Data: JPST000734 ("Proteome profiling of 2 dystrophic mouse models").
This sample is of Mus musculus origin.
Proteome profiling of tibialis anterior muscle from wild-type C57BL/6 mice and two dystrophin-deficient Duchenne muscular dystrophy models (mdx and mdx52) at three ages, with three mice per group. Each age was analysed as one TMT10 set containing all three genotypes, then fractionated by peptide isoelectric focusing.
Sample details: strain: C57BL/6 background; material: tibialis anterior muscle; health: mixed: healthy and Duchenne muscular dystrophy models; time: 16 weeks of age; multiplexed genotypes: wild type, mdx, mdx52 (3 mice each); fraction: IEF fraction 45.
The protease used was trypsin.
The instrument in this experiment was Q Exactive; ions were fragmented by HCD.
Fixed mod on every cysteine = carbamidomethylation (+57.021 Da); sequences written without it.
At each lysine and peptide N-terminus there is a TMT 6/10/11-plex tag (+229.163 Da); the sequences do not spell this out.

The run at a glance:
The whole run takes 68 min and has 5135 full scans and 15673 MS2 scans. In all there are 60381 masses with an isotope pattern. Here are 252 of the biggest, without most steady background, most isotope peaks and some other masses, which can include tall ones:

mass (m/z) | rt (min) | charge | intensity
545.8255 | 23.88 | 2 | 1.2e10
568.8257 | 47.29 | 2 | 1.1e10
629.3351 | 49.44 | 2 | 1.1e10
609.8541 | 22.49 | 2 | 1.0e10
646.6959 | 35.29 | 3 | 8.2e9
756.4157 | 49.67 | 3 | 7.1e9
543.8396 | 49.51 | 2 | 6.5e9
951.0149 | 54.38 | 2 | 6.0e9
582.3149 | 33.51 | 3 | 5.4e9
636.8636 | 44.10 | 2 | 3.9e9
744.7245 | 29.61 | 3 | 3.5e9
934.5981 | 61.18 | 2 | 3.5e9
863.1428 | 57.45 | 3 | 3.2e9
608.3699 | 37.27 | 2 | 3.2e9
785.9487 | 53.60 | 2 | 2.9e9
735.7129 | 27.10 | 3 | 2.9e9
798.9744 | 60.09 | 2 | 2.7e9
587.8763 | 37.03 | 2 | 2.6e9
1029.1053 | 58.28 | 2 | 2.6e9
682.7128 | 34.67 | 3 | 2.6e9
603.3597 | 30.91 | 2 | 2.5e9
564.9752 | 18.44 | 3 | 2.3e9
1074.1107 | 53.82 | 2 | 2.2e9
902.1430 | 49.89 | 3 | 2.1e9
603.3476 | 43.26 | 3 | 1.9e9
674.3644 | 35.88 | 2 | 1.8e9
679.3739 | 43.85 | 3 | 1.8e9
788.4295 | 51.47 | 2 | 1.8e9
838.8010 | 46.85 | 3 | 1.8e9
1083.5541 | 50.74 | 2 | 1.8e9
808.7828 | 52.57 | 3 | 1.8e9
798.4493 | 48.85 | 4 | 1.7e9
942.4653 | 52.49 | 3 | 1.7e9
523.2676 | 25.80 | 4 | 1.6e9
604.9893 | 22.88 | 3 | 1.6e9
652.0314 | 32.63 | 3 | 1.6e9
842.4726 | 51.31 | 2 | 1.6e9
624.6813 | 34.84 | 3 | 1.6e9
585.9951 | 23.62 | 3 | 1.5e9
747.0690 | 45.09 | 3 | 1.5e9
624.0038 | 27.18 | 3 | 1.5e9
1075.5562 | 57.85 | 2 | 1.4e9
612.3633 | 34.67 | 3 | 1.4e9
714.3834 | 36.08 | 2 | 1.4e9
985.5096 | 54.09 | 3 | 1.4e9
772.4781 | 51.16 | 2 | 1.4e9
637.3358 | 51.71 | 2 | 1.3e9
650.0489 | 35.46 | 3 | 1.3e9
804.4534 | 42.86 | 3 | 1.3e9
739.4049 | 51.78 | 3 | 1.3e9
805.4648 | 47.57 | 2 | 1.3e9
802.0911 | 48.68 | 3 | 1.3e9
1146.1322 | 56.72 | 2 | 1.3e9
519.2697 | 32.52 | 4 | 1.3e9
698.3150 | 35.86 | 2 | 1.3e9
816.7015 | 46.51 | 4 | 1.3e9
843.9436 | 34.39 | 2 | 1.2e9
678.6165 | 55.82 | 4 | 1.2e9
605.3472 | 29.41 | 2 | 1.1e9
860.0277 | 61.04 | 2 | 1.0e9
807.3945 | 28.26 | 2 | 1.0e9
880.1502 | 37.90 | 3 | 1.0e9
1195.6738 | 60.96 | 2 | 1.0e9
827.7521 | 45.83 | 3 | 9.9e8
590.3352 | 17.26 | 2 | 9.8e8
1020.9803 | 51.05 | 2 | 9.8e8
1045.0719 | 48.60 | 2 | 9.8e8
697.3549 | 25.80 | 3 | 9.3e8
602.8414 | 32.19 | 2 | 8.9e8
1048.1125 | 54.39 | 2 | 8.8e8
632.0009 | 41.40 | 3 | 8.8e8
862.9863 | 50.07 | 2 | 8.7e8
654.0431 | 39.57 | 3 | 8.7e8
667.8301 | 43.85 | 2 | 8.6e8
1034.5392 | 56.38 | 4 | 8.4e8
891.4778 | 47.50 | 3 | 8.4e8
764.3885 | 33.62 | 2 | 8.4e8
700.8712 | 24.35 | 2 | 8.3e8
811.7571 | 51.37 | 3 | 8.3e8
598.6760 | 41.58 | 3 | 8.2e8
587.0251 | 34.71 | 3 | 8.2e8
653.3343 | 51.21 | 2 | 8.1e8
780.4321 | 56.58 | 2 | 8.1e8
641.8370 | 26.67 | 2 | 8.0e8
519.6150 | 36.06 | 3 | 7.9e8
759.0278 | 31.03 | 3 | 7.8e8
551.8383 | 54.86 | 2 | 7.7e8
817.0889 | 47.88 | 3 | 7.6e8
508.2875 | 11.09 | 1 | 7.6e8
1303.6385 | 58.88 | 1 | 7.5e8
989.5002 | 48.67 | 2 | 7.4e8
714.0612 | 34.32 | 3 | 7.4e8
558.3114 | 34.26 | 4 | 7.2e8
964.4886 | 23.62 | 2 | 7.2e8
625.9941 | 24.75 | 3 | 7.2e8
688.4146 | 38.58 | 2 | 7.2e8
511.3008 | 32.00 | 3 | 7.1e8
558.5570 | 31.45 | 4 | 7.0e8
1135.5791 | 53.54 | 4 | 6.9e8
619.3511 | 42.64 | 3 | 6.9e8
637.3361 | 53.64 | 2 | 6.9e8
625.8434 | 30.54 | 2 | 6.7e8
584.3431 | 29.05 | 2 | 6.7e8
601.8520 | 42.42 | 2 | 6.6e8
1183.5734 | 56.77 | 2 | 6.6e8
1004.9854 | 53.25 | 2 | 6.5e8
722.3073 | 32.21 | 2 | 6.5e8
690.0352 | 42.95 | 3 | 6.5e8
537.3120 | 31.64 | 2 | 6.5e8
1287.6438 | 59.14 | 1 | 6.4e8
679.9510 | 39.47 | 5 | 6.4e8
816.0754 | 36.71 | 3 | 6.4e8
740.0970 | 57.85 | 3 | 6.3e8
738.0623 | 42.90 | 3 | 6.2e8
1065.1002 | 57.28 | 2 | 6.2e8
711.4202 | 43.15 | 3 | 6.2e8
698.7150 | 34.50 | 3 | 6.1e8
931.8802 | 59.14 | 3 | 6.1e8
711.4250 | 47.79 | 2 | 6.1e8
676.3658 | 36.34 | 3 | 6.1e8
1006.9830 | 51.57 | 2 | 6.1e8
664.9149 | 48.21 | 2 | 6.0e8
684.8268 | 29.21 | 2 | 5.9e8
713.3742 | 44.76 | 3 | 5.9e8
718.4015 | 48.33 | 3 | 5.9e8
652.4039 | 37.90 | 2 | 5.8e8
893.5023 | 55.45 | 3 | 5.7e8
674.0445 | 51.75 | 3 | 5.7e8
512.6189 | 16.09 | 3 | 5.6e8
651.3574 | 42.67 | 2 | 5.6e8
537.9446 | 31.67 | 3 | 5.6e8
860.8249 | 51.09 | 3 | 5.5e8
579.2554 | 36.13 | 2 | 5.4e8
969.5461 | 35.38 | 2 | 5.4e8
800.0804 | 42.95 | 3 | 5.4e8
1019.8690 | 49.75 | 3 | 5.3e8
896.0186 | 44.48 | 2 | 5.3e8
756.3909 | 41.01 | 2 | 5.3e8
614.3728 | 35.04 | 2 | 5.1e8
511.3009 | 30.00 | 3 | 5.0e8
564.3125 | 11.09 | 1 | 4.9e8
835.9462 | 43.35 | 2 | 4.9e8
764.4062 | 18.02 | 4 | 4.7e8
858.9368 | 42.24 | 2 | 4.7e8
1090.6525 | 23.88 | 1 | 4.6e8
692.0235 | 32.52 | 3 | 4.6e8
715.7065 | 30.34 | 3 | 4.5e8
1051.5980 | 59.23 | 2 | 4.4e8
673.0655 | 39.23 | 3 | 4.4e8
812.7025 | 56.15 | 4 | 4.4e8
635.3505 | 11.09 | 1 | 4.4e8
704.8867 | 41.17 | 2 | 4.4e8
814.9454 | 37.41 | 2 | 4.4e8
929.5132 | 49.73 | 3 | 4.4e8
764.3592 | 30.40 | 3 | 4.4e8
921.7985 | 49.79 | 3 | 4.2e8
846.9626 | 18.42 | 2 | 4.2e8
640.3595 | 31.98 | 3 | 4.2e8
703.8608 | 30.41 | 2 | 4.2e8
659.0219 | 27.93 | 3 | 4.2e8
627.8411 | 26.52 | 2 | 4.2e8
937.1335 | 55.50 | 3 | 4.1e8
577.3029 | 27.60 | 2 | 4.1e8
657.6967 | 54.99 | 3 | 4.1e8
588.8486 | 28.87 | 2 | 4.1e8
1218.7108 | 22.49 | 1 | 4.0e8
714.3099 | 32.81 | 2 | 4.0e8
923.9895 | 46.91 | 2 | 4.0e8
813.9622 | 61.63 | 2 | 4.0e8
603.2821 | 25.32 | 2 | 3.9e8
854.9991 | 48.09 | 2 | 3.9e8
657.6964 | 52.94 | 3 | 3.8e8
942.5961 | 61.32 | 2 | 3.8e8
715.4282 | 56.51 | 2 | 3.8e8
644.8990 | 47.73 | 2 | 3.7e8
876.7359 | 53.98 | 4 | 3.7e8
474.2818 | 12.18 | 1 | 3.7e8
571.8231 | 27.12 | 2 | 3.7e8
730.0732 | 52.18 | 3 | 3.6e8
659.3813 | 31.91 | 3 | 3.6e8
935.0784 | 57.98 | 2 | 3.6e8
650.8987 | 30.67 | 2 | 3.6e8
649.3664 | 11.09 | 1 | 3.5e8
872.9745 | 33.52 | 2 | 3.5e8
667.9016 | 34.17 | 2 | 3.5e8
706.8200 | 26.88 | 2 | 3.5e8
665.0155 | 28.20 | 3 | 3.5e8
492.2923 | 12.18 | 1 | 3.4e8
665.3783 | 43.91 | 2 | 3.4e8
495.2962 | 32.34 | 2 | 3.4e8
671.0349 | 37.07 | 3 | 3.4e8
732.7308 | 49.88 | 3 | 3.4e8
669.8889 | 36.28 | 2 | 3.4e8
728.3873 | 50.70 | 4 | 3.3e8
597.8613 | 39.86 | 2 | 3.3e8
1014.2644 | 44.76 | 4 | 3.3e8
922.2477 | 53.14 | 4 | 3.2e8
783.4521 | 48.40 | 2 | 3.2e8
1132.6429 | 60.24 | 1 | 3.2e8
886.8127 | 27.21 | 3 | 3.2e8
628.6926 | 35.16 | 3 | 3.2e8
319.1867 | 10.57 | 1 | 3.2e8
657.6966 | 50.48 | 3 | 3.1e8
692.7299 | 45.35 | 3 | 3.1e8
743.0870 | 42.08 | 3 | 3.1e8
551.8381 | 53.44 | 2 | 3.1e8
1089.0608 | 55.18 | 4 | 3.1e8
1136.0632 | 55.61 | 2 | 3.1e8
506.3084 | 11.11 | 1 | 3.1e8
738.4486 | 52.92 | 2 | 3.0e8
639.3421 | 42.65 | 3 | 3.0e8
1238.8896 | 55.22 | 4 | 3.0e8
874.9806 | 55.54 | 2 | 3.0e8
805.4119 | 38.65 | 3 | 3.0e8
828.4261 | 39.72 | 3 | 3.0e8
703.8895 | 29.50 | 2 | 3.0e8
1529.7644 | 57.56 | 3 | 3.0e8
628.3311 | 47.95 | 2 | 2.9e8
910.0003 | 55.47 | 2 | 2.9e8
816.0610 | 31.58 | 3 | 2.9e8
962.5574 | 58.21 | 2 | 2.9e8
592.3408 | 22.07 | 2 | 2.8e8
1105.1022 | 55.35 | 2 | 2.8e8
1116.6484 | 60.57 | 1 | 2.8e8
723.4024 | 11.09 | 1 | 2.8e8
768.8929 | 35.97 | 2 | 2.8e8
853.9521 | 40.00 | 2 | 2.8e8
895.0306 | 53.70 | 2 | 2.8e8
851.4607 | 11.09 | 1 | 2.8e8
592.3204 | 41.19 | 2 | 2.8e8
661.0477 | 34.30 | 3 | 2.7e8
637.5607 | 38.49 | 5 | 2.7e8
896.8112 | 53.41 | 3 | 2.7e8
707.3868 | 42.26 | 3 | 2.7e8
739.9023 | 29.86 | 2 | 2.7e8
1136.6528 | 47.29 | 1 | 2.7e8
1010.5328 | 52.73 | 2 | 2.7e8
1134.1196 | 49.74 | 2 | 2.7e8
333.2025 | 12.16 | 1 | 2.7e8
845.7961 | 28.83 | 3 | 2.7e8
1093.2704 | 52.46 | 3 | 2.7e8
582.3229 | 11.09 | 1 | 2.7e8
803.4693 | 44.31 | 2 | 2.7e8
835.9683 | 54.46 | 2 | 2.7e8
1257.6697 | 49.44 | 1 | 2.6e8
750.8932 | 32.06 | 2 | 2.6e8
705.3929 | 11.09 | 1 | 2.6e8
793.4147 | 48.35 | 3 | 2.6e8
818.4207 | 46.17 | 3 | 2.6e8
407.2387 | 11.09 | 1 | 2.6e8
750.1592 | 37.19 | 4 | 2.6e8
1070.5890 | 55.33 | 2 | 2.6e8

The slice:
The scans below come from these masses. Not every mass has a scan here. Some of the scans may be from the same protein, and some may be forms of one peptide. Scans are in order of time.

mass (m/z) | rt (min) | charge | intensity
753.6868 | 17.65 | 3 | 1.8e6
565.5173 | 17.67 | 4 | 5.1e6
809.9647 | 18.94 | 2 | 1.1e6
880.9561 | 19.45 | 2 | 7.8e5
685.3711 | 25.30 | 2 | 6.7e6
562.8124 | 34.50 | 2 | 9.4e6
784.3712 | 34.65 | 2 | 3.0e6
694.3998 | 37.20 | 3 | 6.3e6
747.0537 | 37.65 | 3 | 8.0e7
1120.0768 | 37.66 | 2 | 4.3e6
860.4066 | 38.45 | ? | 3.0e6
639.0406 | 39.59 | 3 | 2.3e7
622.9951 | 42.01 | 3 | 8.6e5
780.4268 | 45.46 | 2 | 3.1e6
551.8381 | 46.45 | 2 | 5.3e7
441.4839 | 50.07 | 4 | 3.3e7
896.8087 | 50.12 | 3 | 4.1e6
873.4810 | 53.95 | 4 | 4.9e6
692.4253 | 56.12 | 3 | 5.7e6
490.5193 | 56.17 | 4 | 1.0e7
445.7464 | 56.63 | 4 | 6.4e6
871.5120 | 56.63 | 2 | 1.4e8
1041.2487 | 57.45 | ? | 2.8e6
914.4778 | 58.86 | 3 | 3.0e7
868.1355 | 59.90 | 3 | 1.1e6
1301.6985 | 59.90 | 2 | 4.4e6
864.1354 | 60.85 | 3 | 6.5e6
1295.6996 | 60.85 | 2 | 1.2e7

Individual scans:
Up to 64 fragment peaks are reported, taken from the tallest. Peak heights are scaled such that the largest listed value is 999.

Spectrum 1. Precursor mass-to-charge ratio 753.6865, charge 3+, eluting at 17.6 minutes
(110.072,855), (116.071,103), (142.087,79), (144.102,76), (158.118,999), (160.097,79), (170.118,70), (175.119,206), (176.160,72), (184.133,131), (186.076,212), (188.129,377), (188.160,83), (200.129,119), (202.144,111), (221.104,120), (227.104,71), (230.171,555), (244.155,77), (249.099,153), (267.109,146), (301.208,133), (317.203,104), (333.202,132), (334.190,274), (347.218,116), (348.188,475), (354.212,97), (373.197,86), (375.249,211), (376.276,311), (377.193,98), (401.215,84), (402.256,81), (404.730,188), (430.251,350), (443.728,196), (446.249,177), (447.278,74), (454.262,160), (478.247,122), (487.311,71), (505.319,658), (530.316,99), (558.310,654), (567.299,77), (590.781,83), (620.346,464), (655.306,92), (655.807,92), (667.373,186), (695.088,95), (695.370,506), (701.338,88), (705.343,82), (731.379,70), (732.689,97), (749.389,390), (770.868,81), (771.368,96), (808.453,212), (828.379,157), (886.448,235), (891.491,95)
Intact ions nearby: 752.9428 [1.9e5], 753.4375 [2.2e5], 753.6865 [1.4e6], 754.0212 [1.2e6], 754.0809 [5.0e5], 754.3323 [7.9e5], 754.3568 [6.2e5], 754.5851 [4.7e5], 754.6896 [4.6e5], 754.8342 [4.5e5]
Marked peaks:
376.276: y1 +K
505.319: y2 +E
620.346: y3 +D
749.389: y4 +E
886.448: y5 +H
443.728: y5^2
301.208: b1 +A
430.251: b2 +E
558.310: b3 +Q
695.370: b4 +H
348.188: b4^2
808.453: b5 +L
404.730: b5^2
478.247: b6^2 +M[+15.9949]
487.311: y2-18
244.155: y2-18^2
731.379: y4-18
891.491: b6-64
402.256: a2
530.316: a3
667.373: a4
249.099: internal-EH-18
267.109: internal-EH
110.072: Imm-H
230.171: cleaved tag
Peptide: AEQHLM[+15.9949]CEEHEDEK
Match confidence: confident, 99%
Protein: Tripartite motif-containing protein 54 (Trim54, Q9ERP3)

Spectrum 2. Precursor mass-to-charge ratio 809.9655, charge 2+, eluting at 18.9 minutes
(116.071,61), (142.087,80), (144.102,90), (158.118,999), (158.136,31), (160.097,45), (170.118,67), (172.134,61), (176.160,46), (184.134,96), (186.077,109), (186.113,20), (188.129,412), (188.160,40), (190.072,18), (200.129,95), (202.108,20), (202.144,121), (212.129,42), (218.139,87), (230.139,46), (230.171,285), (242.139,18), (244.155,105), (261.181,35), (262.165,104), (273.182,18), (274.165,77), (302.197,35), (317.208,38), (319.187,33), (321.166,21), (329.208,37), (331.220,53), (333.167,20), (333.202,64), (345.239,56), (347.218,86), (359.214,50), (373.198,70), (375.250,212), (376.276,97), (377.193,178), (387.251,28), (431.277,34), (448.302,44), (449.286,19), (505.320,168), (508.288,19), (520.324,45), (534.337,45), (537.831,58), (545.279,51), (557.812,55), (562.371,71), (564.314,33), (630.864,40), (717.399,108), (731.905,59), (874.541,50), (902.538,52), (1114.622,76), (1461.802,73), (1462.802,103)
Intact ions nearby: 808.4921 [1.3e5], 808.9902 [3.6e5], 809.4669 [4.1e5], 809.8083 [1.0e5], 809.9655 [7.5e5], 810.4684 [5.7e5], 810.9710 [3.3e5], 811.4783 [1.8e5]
Marked peaks:
376.276: y1 +K
505.320: y2 +E
717.399: y4 +PD
537.831: y5^2 +K
630.864: y7^2 +GE
359.214: b1 +E
545.279: b3 +GE
902.538: b4 +K
1114.622: b6 +PD
557.812: b6^2
331.220: a1
874.541: a4
230.171: cleaved tag
Peptide: EGEKPDEK
Match confidence: fairly confident, 90%
Protein: Hypoxia up-regulated protein 1 (Hyou1, Q9JKR6)

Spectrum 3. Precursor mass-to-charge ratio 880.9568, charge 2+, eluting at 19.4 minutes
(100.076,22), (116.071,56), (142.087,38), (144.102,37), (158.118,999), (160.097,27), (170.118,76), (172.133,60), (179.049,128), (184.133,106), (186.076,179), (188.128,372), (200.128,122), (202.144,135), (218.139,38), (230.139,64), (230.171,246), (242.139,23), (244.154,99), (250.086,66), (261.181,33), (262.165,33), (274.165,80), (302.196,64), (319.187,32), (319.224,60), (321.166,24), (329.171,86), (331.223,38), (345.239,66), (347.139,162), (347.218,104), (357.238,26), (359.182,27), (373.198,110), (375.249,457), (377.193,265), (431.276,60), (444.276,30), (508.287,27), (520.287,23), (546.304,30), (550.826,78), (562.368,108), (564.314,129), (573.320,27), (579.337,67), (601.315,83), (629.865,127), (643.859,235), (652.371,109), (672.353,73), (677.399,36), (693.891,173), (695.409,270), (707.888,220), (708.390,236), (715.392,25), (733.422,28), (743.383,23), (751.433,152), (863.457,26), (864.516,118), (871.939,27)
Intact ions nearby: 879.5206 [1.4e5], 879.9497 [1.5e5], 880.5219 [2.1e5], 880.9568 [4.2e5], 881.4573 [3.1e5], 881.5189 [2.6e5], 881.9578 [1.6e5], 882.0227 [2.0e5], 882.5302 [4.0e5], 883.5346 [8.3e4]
Marked peaks:
179.049: y1 +C
250.086: y2 +A
347.139: y3 +P
601.315: b4
672.353: b5 +A
743.383: b6 +A
550.826: b7^2 +K
579.337: b8^2 +G
643.859: b9^2 +E
707.888: b10^2 +Q
444.276: a3
573.320: a4
715.392: a6
230.171: cleaved tag
708.390: b10^2+i
Peptide: GGQEAAKGEQPAC
Match confidence: confident, 99%
Protein: Serine/threonine-protein kinase SBK2 (Sbk2, P0C5K1)

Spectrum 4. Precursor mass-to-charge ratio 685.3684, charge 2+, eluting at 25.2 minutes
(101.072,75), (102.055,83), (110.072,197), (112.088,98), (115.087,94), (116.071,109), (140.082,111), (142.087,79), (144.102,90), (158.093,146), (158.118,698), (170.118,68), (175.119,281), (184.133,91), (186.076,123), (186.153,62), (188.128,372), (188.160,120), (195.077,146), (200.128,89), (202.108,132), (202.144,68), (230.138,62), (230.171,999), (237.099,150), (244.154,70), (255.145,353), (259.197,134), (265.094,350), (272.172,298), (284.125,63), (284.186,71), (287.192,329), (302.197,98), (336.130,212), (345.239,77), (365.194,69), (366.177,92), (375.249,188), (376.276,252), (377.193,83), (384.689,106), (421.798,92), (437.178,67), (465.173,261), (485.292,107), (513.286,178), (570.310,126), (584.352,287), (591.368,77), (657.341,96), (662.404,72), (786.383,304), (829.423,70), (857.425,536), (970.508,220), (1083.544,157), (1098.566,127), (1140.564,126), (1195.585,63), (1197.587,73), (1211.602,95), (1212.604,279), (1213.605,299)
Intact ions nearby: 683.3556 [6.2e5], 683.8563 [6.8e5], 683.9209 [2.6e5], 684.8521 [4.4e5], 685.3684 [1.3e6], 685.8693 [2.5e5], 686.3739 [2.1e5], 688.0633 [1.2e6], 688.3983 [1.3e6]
Marked peaks:
175.119: y1 +R
272.172: y2 +P
584.352: y5 +ALQ
1083.544: y10
287.192: b1 +G
513.286: b3 +PE
570.310: b4 +G
657.341: b5 +S
786.383: b6 +E
857.425: b7 +A
970.508: b8 +L
1098.566: b9 +Q
158.093: y1-17
255.145: y2-17
259.197: a1
485.292: a3
829.423: a7
284.125: internal-PEG
101.072: Imm-Q
102.055: Imm-E
112.088: Imm-R-17
230.171: cleaved tag
Peptide: GPEGSEALQPR
Match confidence: confident, 99%
Protein: Nucleolar protein 3 (Nol3, Q9D1X0)

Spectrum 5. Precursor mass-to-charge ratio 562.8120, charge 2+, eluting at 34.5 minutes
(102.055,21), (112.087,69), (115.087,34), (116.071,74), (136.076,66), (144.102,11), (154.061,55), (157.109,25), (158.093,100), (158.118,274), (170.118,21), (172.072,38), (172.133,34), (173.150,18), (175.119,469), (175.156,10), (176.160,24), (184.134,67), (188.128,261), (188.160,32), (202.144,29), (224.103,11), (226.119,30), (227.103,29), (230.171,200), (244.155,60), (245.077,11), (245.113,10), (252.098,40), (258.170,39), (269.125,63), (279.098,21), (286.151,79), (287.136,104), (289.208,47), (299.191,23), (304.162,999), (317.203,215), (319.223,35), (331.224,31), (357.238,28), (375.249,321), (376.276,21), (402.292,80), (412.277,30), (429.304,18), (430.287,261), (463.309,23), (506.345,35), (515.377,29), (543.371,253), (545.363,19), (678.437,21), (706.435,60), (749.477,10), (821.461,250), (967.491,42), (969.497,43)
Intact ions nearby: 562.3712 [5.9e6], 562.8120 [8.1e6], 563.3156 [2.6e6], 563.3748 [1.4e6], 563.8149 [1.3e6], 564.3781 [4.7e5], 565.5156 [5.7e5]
Marked peaks:
175.119: y1 +R
304.162: y2 +E
317.203: b1 +S
430.287: b2 +I
543.371: b3 +L
706.435: b4 +Y
821.461: b5 +D
157.109: y1-18
158.093: y1-17
286.151: y2-18
287.136: y2-17
412.277: b2-18
289.208: a1
402.292: a2
515.377: a3
678.437: a4
245.077: internal-DE
279.098: internal-YD
102.055: Imm-E
112.087: Imm-R-17
136.076: Imm-Y
230.171: cleaved tag
Peptide: SILYDER
Match confidence: confident, 99%
Protein: Proteasome subunit alpha type-2 (Psma2, P49722)

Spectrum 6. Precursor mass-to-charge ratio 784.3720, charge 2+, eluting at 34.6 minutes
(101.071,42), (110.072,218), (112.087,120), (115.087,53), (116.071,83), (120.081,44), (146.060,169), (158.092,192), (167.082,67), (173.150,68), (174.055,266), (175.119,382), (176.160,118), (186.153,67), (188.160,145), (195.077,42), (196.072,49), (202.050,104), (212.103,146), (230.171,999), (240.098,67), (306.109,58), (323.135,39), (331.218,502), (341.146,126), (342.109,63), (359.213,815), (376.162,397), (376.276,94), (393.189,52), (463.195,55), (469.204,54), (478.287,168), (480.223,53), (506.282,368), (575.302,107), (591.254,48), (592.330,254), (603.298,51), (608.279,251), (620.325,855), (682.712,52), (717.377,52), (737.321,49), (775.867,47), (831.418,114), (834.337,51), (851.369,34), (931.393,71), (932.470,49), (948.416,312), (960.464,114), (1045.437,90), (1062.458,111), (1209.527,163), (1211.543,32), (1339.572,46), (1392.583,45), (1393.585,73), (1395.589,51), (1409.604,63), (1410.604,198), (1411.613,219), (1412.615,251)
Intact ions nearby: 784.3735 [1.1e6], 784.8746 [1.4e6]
Marked peaks:
175.119: y1 +R
393.189: y2 +W[+31.9898]
480.223: y3 +S
608.279: y4 +Q
737.321: y5 +E
851.369: y6 +N
948.416: y7 +P
1062.458: y8 +N
1209.527: y9 +F
359.213: b1 +E
506.282: b2 +F
620.325: b3 +N
717.377: b4 +P
831.418: b5 +N
960.464: b6 +E
158.092: y1-17
376.162: y2-17
463.195: y3-17
591.254: y4-17
834.337: y6-17
931.393: y7-17
1045.437: y8-17
603.298: b3-17
331.218: a1
478.287: a2
592.330: a3
932.470: a6
212.103: internal-NP
306.109: internal-SW[+31.9898]
323.135: internal-PNE-18
341.146: internal-PNE
469.204: internal-PNEQ
101.071: Imm-Q
112.087: Imm-R-17
120.081: Imm-F
230.171: cleaved tag
Peptide: EFNPNEQSW[+31.9898]R
Match confidence: fairly confident, 90%
Protein: DnaJ homolog subfamily A member 4 (Dnaja4, Q9JMC3)

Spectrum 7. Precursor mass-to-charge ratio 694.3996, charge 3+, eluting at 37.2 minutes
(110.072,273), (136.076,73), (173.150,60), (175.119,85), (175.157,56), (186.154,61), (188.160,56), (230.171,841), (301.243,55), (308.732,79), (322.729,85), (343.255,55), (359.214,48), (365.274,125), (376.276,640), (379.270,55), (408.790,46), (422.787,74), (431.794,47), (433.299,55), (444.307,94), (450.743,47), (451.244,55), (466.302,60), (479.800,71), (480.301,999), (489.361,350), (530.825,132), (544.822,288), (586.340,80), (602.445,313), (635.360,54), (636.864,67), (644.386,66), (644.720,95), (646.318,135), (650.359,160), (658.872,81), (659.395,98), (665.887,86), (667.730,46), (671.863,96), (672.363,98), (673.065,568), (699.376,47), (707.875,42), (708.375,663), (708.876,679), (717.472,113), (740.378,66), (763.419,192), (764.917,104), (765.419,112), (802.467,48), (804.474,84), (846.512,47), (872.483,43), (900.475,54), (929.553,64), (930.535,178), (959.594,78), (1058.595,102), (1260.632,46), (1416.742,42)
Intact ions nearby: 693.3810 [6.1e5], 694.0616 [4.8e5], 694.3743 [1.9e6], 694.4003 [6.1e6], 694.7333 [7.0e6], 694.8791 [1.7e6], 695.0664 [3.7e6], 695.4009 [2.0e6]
Marked peaks:
376.276: y1 +K
489.361: y2 +I
602.445: y3 +I
717.472: y4 +D
846.512: y5 +E
322.729: b2^2 +GK
379.270: b3^2 +I
422.787: b4^2 +S
959.594: b5 +D
480.301: b5^2
544.822: b6^2 +E
740.378: b9^2 +M[+15.9949]ED
929.553: y6-64
1058.595: y7-64
673.065: precursor-64^3
230.171: cleaved tag
Peptide: GKISDEM[+15.9949]EDIIK
Match confidence: confident, 99%
Protein: Gamma-glutamylcyclotransferase (Ggct, Q9D7X8)

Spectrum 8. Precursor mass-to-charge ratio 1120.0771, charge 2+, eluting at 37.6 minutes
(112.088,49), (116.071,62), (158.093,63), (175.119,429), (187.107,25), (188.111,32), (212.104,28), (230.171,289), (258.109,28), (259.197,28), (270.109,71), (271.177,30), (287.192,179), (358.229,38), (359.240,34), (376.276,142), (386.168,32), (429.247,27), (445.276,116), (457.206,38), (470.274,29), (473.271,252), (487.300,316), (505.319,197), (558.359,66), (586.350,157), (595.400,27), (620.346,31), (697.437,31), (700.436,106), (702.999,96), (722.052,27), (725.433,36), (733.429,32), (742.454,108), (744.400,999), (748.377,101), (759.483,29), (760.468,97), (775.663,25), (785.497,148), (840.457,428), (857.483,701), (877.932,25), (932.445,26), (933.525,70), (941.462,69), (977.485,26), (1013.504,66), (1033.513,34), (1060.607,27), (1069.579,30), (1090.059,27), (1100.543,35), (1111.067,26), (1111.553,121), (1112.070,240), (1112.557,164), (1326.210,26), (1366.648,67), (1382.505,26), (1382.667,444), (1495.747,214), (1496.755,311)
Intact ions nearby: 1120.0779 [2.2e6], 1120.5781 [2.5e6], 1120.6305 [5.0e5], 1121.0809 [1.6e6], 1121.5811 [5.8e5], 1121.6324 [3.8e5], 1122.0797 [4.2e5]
Marked peaks:
175.119: y1 +R
359.240: y3 +AI
487.300: y4 +Q
744.400: y7 +AGE
1013.504: y10 +PGD
1100.543: y11 +S
1382.667: y14 +PNA
287.192: b1 +G
473.271: b2 +W
586.350: b3 +L
742.454: b4 +R
857.483: b5 +D
1495.747: b12
748.377: b12^2
158.093: y1-17
271.177: y2-17
470.274: y4-17
725.433: b4-17
840.457: b5-17
932.445: b16-17^2
259.197: a1
445.276: a2
558.359: a3
1111.067: precursor-18^2
1111.553: precursor-17^2
212.104: internal-PN
258.109: internal-EQ
270.109: internal-PGD
386.168: internal-AGEQ
112.088: Imm-R-17
230.171: cleaved tag
1496.755: b12+i
Peptide: GWLRDPNASPGDAGEQAIR
Match confidence: confident, 99%
Protein: Vinculin (Vcl, Q64727)

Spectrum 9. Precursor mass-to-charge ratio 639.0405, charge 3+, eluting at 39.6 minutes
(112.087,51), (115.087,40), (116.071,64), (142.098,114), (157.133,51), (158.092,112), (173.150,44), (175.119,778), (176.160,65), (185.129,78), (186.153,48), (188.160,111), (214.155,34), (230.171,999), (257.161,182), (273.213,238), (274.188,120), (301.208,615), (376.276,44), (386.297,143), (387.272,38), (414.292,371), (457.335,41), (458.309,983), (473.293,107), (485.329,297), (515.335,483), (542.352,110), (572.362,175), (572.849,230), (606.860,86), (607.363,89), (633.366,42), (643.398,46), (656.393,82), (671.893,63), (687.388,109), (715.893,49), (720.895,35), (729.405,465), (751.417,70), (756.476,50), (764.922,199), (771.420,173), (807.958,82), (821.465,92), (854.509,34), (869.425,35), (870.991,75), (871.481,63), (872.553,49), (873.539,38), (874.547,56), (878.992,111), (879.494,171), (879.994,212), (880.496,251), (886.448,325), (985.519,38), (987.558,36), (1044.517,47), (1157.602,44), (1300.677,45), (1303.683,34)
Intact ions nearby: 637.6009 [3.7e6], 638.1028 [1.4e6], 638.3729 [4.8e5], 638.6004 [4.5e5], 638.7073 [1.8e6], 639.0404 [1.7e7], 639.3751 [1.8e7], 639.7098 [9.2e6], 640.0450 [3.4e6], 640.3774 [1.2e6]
Marked peaks:
175.119: y1 +R
274.188: y2 +V
387.272: y3 +I
458.309: y4 +A
515.335: y7^2 +VKD
572.849: y8^2 +D
687.388: y10^2 +ND
715.893: y11^2 +G
751.417: y12^2 +A
807.958: y13^2 +I
301.208: b1 +A
414.292: b2 +I
485.329: b3 +A
542.352: b4 +G
656.393: b5 +N
771.420: b6 +D
886.448: b7 +D
985.519: b8 +V
671.893: b9^2 +K
729.405: b10^2 +D
764.922: b11^2 +A
821.465: b12^2 +I
158.092: y1-17
257.161: y2-17
869.425: b7-17
720.895: b10-17^2
273.213: a1
386.297: a2
457.335: a3
633.366: precursor-17^3
157.133: internal-IA-28
185.129: internal-IA
473.293: internal-KD
572.362: internal-DVK
643.398: internal-VKDA
112.087: Imm-R-17
230.171: cleaved tag
Peptide: AIAGNDDVKDAIVR
Match confidence: confident, 99%
Protein: Armadillo repeat-containing protein 6 (Armc6, Q8BNU0)

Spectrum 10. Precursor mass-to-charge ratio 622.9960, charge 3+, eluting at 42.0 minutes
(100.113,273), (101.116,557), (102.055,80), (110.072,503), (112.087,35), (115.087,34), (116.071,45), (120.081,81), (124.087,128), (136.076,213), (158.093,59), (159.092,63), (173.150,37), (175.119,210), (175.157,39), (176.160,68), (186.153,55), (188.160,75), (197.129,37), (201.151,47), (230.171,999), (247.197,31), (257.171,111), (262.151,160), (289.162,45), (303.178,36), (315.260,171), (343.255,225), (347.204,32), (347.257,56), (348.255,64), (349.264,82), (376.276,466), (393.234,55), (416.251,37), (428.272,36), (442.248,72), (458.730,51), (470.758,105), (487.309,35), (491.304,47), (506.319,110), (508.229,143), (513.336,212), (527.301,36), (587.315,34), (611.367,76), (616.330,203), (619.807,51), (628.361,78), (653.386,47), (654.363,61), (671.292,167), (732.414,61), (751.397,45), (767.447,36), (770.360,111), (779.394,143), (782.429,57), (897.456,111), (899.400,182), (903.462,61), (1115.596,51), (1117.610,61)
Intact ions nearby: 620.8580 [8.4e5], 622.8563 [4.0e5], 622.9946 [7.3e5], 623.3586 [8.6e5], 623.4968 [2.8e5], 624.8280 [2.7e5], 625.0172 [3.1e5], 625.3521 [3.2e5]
Marked peaks:
376.276: y1 +K
513.336: y2 +H
257.171: y2^2
628.361: y3 +D
508.229: b2 +M[+31.9898]D
671.292: b3 +Y
770.360: b4 +V
899.400: b5 +E
102.055: Imm-E
110.072: Imm-H
136.076: Imm-Y
230.171: cleaved tag
Peptide: M[+31.9898]DYVEINIDHK
Match confidence: fairly confident, 90%
Protein: Vigilin (Hdlbp, Q8VDJ3)

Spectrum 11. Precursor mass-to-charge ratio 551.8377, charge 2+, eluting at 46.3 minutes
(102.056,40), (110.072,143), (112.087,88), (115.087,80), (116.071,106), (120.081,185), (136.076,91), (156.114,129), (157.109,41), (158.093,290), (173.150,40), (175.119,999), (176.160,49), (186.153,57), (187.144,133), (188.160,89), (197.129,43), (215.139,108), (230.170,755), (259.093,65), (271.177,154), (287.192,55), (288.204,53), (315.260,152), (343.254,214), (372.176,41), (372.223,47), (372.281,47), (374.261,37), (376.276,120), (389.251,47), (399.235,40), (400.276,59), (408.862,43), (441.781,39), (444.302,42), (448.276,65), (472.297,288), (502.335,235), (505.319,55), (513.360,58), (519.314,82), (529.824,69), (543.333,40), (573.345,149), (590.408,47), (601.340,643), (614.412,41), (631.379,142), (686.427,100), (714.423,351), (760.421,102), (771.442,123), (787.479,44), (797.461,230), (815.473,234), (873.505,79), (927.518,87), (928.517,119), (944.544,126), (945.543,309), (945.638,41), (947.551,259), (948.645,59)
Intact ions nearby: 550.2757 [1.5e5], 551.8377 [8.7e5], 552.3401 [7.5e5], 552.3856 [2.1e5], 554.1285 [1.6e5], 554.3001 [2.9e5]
Marked peaks:
175.119: y1 +R
288.204: y2 +L
389.251: y3 +T
502.335: y4 +L
631.379: y5 +E
760.421: y6 +E
343.254: b1 +L
472.297: b2 +E
601.340: b3 +E
714.423: b4 +L
815.473: b5 +T
157.109: y1-18
158.093: y1-17
271.177: y2-17
372.223: y3-17
797.461: b5-18
315.260: a1
444.302: a2
573.345: a3
686.427: a4
787.479: a5
187.144: internal-LT-28
197.129: internal-LT-18
215.139: internal-LT
259.093: internal-EE
372.176: internal-EEL
102.056: Imm-E
112.087: Imm-R-17
230.170: cleaved tag
Peptide: LEELTLR
Match confidence: confident, 99%
Protein: Hypoxia up-regulated protein 1 (Hyou1, Q9JKR6)

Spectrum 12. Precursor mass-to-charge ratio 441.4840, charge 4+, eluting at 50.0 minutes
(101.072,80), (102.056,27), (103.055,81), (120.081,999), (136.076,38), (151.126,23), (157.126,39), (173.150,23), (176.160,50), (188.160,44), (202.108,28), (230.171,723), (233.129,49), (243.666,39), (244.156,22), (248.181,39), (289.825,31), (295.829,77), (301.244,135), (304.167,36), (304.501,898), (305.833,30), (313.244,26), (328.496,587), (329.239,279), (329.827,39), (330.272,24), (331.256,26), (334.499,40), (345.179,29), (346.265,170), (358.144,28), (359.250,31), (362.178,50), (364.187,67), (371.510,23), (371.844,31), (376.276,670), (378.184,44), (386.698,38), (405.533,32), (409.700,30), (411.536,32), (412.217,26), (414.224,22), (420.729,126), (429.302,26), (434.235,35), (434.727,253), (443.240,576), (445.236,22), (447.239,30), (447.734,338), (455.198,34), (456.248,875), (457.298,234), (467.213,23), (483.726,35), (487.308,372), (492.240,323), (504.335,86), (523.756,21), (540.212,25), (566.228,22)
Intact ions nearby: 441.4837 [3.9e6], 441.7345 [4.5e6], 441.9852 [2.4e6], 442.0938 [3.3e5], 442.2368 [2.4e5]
Marked peaks: no assignments
Peptide: unassigned

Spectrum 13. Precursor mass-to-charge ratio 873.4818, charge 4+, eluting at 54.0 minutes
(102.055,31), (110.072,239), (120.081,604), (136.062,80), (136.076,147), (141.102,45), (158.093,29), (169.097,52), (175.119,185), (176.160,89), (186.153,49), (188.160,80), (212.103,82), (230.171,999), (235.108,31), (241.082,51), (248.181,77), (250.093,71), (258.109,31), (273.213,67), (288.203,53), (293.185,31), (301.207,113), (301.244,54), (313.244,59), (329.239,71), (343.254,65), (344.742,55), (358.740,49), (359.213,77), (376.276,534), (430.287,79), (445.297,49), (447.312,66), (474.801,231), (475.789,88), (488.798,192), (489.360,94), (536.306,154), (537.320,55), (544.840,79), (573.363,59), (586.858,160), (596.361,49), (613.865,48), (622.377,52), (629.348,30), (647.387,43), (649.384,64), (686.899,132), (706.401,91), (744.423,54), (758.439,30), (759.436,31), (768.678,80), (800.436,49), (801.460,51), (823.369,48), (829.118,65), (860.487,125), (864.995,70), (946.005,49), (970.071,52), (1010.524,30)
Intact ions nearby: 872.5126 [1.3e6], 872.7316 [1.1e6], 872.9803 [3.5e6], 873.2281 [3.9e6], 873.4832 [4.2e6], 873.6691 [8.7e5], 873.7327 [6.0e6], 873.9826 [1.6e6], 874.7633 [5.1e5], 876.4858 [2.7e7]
Marked peaks:
376.276: y1 +K
536.306: y2 +C
860.487: y5 +PNI
946.005: y13^2
1010.524: y14^2 +E
359.213: b1 +E
358.740: b2^2 +K
488.798: b4^2 +PY
537.320: b5^2 +P
586.858: b6^2 +V
622.377: b7^2 +A
686.899: b8^2 +E
613.865: b7-17^2
102.055: Imm-E
120.081: Imm-F
136.076: Imm-Y
230.171: cleaved tag
Peptide: EKPYPVAEVEQLDRLEEFPNICK
Match confidence: confident, 99%
Protein: Lon protease homolog 2, peroxisomal (Lonp2, Q9DBN5)

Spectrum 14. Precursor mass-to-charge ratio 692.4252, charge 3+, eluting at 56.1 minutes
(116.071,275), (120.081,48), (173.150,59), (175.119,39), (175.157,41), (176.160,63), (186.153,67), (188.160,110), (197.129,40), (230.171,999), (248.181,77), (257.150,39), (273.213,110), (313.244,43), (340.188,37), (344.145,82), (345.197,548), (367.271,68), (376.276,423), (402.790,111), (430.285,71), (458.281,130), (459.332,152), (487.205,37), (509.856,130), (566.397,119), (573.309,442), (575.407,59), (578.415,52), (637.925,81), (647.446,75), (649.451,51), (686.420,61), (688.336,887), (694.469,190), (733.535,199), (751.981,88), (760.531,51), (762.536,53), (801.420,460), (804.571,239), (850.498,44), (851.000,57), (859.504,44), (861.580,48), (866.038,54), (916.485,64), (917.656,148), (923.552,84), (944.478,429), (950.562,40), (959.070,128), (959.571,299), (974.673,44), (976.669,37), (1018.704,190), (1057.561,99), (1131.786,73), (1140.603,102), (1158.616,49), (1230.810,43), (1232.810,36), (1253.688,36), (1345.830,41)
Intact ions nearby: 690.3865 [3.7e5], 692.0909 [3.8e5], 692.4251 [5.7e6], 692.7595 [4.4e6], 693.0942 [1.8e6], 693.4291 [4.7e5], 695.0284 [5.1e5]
Marked peaks:
376.276: y1 +K
733.535: y2 +K
367.271: y2^2
917.656: y4 +AL
459.332: y4^2
1018.704: y5 +T
509.856: y5^2
1131.786: y6 +I
566.397: y6^2
345.197: b1 +D
686.420: precursor-17^3
230.171: cleaved tag
Peptide: DGAIEDIITALKK with an M+1 precursor
Match confidence: leaning, 80%
Alternative assignments: DGAIEDIITLAKK with an M+1 precursor - doubtful, 10%
Two adjacent residues could be the other way round.
Protein: Formin-like protein 2 (Fmnl2, A2APV2), if the peptide is right

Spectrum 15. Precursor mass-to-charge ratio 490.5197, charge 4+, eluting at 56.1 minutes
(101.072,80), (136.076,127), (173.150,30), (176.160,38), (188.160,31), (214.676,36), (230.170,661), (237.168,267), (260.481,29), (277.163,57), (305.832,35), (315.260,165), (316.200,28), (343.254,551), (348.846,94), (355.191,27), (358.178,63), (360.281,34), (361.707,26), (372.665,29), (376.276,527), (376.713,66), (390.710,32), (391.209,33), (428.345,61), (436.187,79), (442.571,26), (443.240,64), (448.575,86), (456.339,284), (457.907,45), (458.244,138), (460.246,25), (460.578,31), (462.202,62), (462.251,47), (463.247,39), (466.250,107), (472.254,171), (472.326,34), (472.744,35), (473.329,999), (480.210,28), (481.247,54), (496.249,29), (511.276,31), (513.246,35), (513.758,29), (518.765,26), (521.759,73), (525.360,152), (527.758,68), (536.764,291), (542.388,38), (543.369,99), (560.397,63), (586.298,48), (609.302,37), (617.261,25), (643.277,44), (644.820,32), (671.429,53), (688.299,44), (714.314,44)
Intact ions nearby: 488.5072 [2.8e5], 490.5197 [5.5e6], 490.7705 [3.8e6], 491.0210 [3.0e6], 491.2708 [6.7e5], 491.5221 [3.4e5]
Marked peaks:
376.276: y1 +K
473.329: y2 +P
237.168: y2^2
609.302: y8^2
644.820: y9^2 +A
343.254: b1 +L
456.339: b2 +I
543.369: b3 +S
671.429: b4 +Q
518.765: y7-18^2
525.360: b3-18
315.260: a1
428.345: a2
101.072: Imm-Q
136.076: Imm-Y
230.170: cleaved tag
Peptide: LISQAYEVLSDPK + a calcium ion in place of two protons (+37.947 Da) (site open)
Match confidence: fairly confident, 90%
Protein: DnaJ homolog subfamily A member 4 (Dnaja4, Q9JMC3)

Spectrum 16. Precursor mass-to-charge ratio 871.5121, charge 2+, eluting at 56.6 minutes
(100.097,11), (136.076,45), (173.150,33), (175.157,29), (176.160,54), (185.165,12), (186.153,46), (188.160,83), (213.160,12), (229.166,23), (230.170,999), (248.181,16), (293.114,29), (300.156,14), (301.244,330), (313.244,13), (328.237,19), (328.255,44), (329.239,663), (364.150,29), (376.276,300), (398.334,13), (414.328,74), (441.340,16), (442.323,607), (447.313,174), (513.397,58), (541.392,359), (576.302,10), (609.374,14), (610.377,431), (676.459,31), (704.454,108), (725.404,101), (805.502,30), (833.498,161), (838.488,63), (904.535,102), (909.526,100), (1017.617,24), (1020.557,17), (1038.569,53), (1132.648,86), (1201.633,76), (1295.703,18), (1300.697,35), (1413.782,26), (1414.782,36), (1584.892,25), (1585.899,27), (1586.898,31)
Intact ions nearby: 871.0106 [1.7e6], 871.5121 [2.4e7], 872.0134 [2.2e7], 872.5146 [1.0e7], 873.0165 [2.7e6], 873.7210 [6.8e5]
Marked peaks:
376.276: y1 +K
447.313: y2 +A
610.377: y3 +Y
725.404: y4 +D
838.488: y5 +L
909.526: y6 +A
1038.569: y7 +E
1201.633: y8 +Y
1300.697: y9 +V
1413.782: y10 +L
329.239: b1 +V
442.323: b2 +L
541.392: b3 +V
704.454: b4 +Y
833.498: b5 +E
904.535: b6 +A
1017.617: b7 +L
1132.648: b8 +D
1295.703: b9 +Y
1020.557: y7-18
301.244: a1
414.328: a2
513.397: a3
676.459: a4
805.502: a5
185.165: internal-LV-28
213.160: internal-LV
293.114: internal-YE
300.156: internal-ALD
364.150: internal-YEA
136.076: Imm-Y
230.170: cleaved tag
1414.782: y10+i
Peptide: VLVYEALDYAK
Match confidence: confident, 99%
Protein: Regulator of microtubule dynamics protein 1 (Rmdn1, Q9DCV4)

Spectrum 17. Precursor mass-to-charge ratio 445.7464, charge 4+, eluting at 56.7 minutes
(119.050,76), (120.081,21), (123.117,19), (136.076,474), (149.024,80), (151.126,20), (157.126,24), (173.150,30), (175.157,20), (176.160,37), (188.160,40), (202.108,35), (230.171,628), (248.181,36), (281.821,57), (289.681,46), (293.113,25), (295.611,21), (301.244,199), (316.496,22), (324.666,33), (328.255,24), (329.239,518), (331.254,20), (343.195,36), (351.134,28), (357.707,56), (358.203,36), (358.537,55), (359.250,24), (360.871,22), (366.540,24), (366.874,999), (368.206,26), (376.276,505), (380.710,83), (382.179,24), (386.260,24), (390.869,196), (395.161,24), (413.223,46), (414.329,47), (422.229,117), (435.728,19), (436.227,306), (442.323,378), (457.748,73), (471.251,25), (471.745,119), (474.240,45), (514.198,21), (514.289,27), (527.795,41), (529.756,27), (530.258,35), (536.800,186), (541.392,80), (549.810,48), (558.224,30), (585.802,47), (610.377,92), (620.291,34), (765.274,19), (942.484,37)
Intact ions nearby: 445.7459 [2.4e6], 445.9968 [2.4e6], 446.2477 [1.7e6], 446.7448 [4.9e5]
Compared with scan 16, the neutral mass is about 37.95 Da heavier. Recurring here: that scan's b1, b2, b3, y1 and y3.
Marked peaks:
376.276: y1 +K
610.377: y3 +YA
382.179: y4^2 +D[+37.9469]
474.240: y6^2 +AL
620.291: y8^2 +YE
329.239: b1 +V
442.323: b2 +L
541.392: b3 +V
359.250: y1-17
529.756: y7-18^2
301.244: a1
414.329: a2
136.076: Imm-Y
230.171: cleaved tag
530.258: y7-18^2+i
Peptide: VLVYEALDYAK + a calcium ion in place of two protons (+37.947 Da) (site open)
Match confidence: fairly confident, 90%
Protein: Regulator of microtubule dynamics protein 1 (Rmdn1, Q9DCV4)

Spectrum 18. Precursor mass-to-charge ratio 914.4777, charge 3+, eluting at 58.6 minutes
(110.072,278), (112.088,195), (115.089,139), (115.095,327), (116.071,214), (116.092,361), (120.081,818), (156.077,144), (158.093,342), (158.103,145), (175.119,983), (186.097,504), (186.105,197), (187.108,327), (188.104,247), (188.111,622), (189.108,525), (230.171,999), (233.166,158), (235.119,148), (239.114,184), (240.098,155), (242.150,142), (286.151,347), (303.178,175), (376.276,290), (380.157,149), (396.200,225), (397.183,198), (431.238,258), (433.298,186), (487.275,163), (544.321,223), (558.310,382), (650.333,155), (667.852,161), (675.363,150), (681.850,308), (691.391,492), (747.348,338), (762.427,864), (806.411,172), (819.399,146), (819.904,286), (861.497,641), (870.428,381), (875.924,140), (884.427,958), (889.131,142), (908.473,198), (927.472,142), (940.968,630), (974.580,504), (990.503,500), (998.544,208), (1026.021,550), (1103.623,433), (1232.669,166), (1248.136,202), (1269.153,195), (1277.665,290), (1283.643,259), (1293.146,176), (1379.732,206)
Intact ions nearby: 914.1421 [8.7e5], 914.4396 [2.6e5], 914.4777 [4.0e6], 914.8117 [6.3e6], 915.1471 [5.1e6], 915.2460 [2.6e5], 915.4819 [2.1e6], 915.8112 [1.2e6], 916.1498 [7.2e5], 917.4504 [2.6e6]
Marked peaks:
175.119: y1 +R
303.178: y2 +Q
431.238: y3 +Q
544.321: y4 +I
691.391: y5 +F
762.427: y6 +A
861.497: y7 +V
974.580: y8 +L
1103.623: y9 +E
1232.669: y10 +E
1379.732: y11 +F
747.348: b4
681.850: b7^2 +EKE
819.904: b9^2 +FE
884.427: b10^2 +E
940.968: b11^2 +L
990.503: b12^2 +V
1026.021: b13^2 +A
158.093: y1-17
286.151: y2-17
875.924: b10-17^2
908.473: precursor-18^3
242.150: internal-IQ
112.088: Imm-R-17
120.081: Imm-F
230.171: cleaved tag
Peptide: SEWDEKEFEELVAFIQQR
Match confidence: leaning, 75%

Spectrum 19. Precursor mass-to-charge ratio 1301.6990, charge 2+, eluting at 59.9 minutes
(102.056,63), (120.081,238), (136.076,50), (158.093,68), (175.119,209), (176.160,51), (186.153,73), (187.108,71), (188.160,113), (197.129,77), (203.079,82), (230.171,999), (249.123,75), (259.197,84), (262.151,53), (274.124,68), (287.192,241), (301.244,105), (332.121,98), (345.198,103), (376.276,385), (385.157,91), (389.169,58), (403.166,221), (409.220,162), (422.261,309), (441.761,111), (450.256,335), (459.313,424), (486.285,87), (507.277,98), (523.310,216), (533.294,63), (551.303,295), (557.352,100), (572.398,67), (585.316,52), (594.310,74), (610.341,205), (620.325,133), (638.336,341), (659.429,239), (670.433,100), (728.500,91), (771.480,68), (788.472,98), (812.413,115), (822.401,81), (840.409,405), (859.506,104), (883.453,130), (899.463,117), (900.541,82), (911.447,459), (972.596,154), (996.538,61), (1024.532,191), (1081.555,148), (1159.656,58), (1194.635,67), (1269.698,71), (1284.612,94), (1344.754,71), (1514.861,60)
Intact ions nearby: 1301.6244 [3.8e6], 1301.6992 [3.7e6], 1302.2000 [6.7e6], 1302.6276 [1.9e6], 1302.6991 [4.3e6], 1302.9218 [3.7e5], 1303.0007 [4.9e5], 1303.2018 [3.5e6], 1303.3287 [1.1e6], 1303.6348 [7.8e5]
Marked peaks:
376.276: y1 +K
523.310: y2 +M[+15.9949]
287.192: b1 +G
450.256: b2 +Y
551.303: b3 +T
638.336: b4 +S
840.409: b5 +W[+15.9949]
911.447: b6 +A
1024.532: b7 +I
1081.555: b8 +G
1194.635: b9 +L
459.313: y2-64
572.398: y3-64
659.429: y4-64
788.472: y5-64
859.506: y6-64
972.596: y7-64
1344.754: y11-64
1514.861: y13-64
533.294: b3-18
620.325: b4-18
822.401: b5-18
259.197: a1
422.261: a2
610.341: a4
812.413: a5
883.453: a6
996.538: a7
1269.698: precursor-64^2
102.056: Imm-E
136.076: Imm-Y
230.171: cleaved tag
Peptide: GYTSW[+15.9949]AIGLSVADLAESIM[+15.9949]K
Match confidence: fairly confident, 90%
Protein: L-lactate dehydrogenase A chain (Ldha, P06151)

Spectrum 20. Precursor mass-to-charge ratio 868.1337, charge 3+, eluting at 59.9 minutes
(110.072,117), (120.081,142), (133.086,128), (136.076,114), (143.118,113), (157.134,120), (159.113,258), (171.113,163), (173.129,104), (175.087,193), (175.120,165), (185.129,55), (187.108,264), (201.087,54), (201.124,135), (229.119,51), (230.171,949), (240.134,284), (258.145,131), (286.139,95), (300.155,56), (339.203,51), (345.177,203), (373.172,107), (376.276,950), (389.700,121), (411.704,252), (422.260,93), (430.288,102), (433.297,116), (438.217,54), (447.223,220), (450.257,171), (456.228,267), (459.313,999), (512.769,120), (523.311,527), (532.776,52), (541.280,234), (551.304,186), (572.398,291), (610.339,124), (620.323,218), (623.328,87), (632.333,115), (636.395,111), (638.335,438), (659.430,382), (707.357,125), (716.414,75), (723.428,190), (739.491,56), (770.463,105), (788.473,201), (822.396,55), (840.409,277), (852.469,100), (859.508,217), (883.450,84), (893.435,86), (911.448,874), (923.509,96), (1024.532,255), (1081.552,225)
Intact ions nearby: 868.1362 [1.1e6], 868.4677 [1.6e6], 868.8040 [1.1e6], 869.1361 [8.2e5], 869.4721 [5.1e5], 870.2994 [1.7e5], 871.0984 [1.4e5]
Same neutral mass as scan 19, in a different charge state and at about the same time. The peaks in common include that scan's b3, b4, b5, b6, b7, b8, y1 and y2.
Marked peaks:
376.276: y1 +K
523.311: y2 +M[+15.9949]
636.395: y3 +I
723.428: y4 +S
852.469: y5 +E
923.509: y6 +A
450.257: b2 +GY
551.304: b3 +T
638.335: b4 +S
840.409: b5 +W[+15.9949]
911.448: b6 +A
1024.532: b7 +I
1081.552: b8 +G
459.313: y2-64
572.398: y3-64
659.430: y4-64
788.473: y5-64
859.508: y6-64
620.323: b4-18
822.396: b5-18
893.435: b6-18
422.260: a2
610.339: a4
883.450: a6
240.134: internal-GLS-18
258.145: internal-GLS
286.139: internal-VAD
300.155: internal-ADL
373.172: internal-SVAD
136.076: Imm-Y
230.171: cleaved tag
Peptide: GYTSW[+15.9949]AIGLSVADLAESIM[+15.9949]K
Match confidence: fairly confident, 90%
Protein: L-lactate dehydrogenase A chain (Ldha, P06151)

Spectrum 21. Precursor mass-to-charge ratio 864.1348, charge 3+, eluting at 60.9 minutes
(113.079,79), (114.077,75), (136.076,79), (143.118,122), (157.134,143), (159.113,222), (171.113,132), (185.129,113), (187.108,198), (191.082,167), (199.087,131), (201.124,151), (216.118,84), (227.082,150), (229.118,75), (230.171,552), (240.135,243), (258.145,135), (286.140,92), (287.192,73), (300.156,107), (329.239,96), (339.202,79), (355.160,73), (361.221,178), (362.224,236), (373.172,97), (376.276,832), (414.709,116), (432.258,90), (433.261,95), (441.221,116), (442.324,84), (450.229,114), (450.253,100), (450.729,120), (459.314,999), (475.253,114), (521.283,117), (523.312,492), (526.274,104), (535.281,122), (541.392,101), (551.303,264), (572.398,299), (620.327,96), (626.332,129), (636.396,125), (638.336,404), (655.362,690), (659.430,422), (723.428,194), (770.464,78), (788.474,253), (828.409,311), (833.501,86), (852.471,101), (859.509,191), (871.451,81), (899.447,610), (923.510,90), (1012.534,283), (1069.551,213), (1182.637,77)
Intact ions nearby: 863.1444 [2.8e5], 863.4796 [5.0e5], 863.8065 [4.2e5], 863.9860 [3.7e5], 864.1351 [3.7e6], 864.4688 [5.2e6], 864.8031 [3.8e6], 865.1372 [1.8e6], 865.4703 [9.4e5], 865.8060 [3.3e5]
Relative to scan 20, this peptide measures about 12.00 Da lighter. Recurring here: that scan's b3, b4, y1, y2, y3, y4, y5 and y6. Moved by the same mass: that scan's b5 to 828.409, b6 to 899.447, b7 to 1012.534, b8 to 1069.551.
Marked peaks:
376.276: y1 +K
523.312: y2 +M[+15.9949]
636.396: y3 +I
723.428: y4 +S
852.471: y5 +E
923.510: y6 +A
287.192: b1 +G
450.253: b2 +Y
551.303: b3 +T
638.336: b4 +S
828.409: b5 +W[+3.9949]
899.447: b6 +A
1012.534: b7 +I
1069.551: b8 +G
1182.637: b9 +L
459.314: y2-64
572.398: y3-64
659.430: y4-64
788.474: y5-64
859.509: y6-64
620.327: b4-18
871.451: a6
240.135: internal-GLS-18
258.145: internal-GLS
286.140: internal-VAD
300.156: internal-ADL
373.172: internal-SVAD
136.076: Imm-Y
230.171: cleaved tag
Peptide: GYTSW[+3.9949]AIGLSVADLAESIM[+15.9949]K
Match confidence: fairly confident, 90%
Protein: L-lactate dehydrogenase A chain (Ldha, P06151)

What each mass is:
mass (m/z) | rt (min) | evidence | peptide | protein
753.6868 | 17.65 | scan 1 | AEQHLM[+15.9949]CEEHEDEK | Trim54
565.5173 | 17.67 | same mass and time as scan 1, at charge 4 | AEQHLM[+15.9949]CEEHEDEK | Trim54
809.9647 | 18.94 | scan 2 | EGEKPDEK | Hyou1
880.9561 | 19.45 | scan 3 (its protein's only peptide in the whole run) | GGQEAAKGEQPAC | Sbk2 (rests on one peptide)
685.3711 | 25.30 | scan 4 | GPEGSEALQPR | Nol3
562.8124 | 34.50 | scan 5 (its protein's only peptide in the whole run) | SILYDER | Psma2 (rests on one peptide)
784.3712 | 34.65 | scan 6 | EFNPNEQSW[+31.9898]R | Dnaja4
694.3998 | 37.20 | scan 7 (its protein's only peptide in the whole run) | GKISDEM[+15.9949]EDIIK | Ggct (rests on one peptide)
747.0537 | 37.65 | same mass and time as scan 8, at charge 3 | GWLRDPNASPGDAGEQAIR | Vcl
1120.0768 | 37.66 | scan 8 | GWLRDPNASPGDAGEQAIR | Vcl
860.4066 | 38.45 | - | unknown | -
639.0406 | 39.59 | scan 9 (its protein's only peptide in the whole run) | AIAGNDDVKDAIVR | Armc6 (rests on one peptide)
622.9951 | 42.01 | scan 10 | M[+31.9898]DYVEINIDHK | Hdlbp
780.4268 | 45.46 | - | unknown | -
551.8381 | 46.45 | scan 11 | LEELTLR | Hyou1
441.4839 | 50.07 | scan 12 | unknown | -
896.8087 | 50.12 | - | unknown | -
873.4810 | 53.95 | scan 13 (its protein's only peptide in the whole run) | EKPYPVAEVEQLDRLEEFPNICK | Lonp2 (rests on one peptide)
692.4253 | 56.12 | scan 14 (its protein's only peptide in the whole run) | DGAIEDIITALKK with an M+1 precursor (uncertain) | Fmnl2, if the peptide is right (rests on one peptide)
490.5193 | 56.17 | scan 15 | LISQAYEVLSDPK, carrying a calcium ion in place of two protons (+37.947 Da) at an undetermined site | Dnaja4
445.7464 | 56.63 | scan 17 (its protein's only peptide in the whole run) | VLVYEALDYAK, carrying a calcium ion in place of two protons (+37.947 Da) at an undetermined site | Rmdn1 (rests on one peptide)
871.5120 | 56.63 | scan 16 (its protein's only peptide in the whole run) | VLVYEALDYAK | Rmdn1 (rests on one peptide)
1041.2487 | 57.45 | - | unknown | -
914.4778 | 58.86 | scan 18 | SEWDEKEFEELVAFIQQR (uncertain) | -
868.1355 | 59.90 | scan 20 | GYTSW[+15.9949]AIGLSVADLAESIM[+15.9949]K | Ldha
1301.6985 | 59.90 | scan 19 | GYTSW[+15.9949]AIGLSVADLAESIM[+15.9949]K | Ldha
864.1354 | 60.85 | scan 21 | GYTSW[+3.9949]AIGLSVADLAESIM[+15.9949]K | Ldha
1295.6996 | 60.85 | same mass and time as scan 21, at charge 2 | GYTSW[+3.9949]AIGLSVADLAESIM[+15.9949]K | Ldha

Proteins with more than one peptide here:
- Scans 2 and 11: 2 peptides of Hypoxia up-regulated protein 1 (Hyou1, Q9JKR6). These scans cover residues 648-655 and 723-729 of its 999 residues.
- Scans 6 and 15: 2 peptides of DnaJ homolog subfamily A member 4 (Dnaja4, Q9JMC3). These scans cover residues 47-59 and 366-375 of its 397 residues.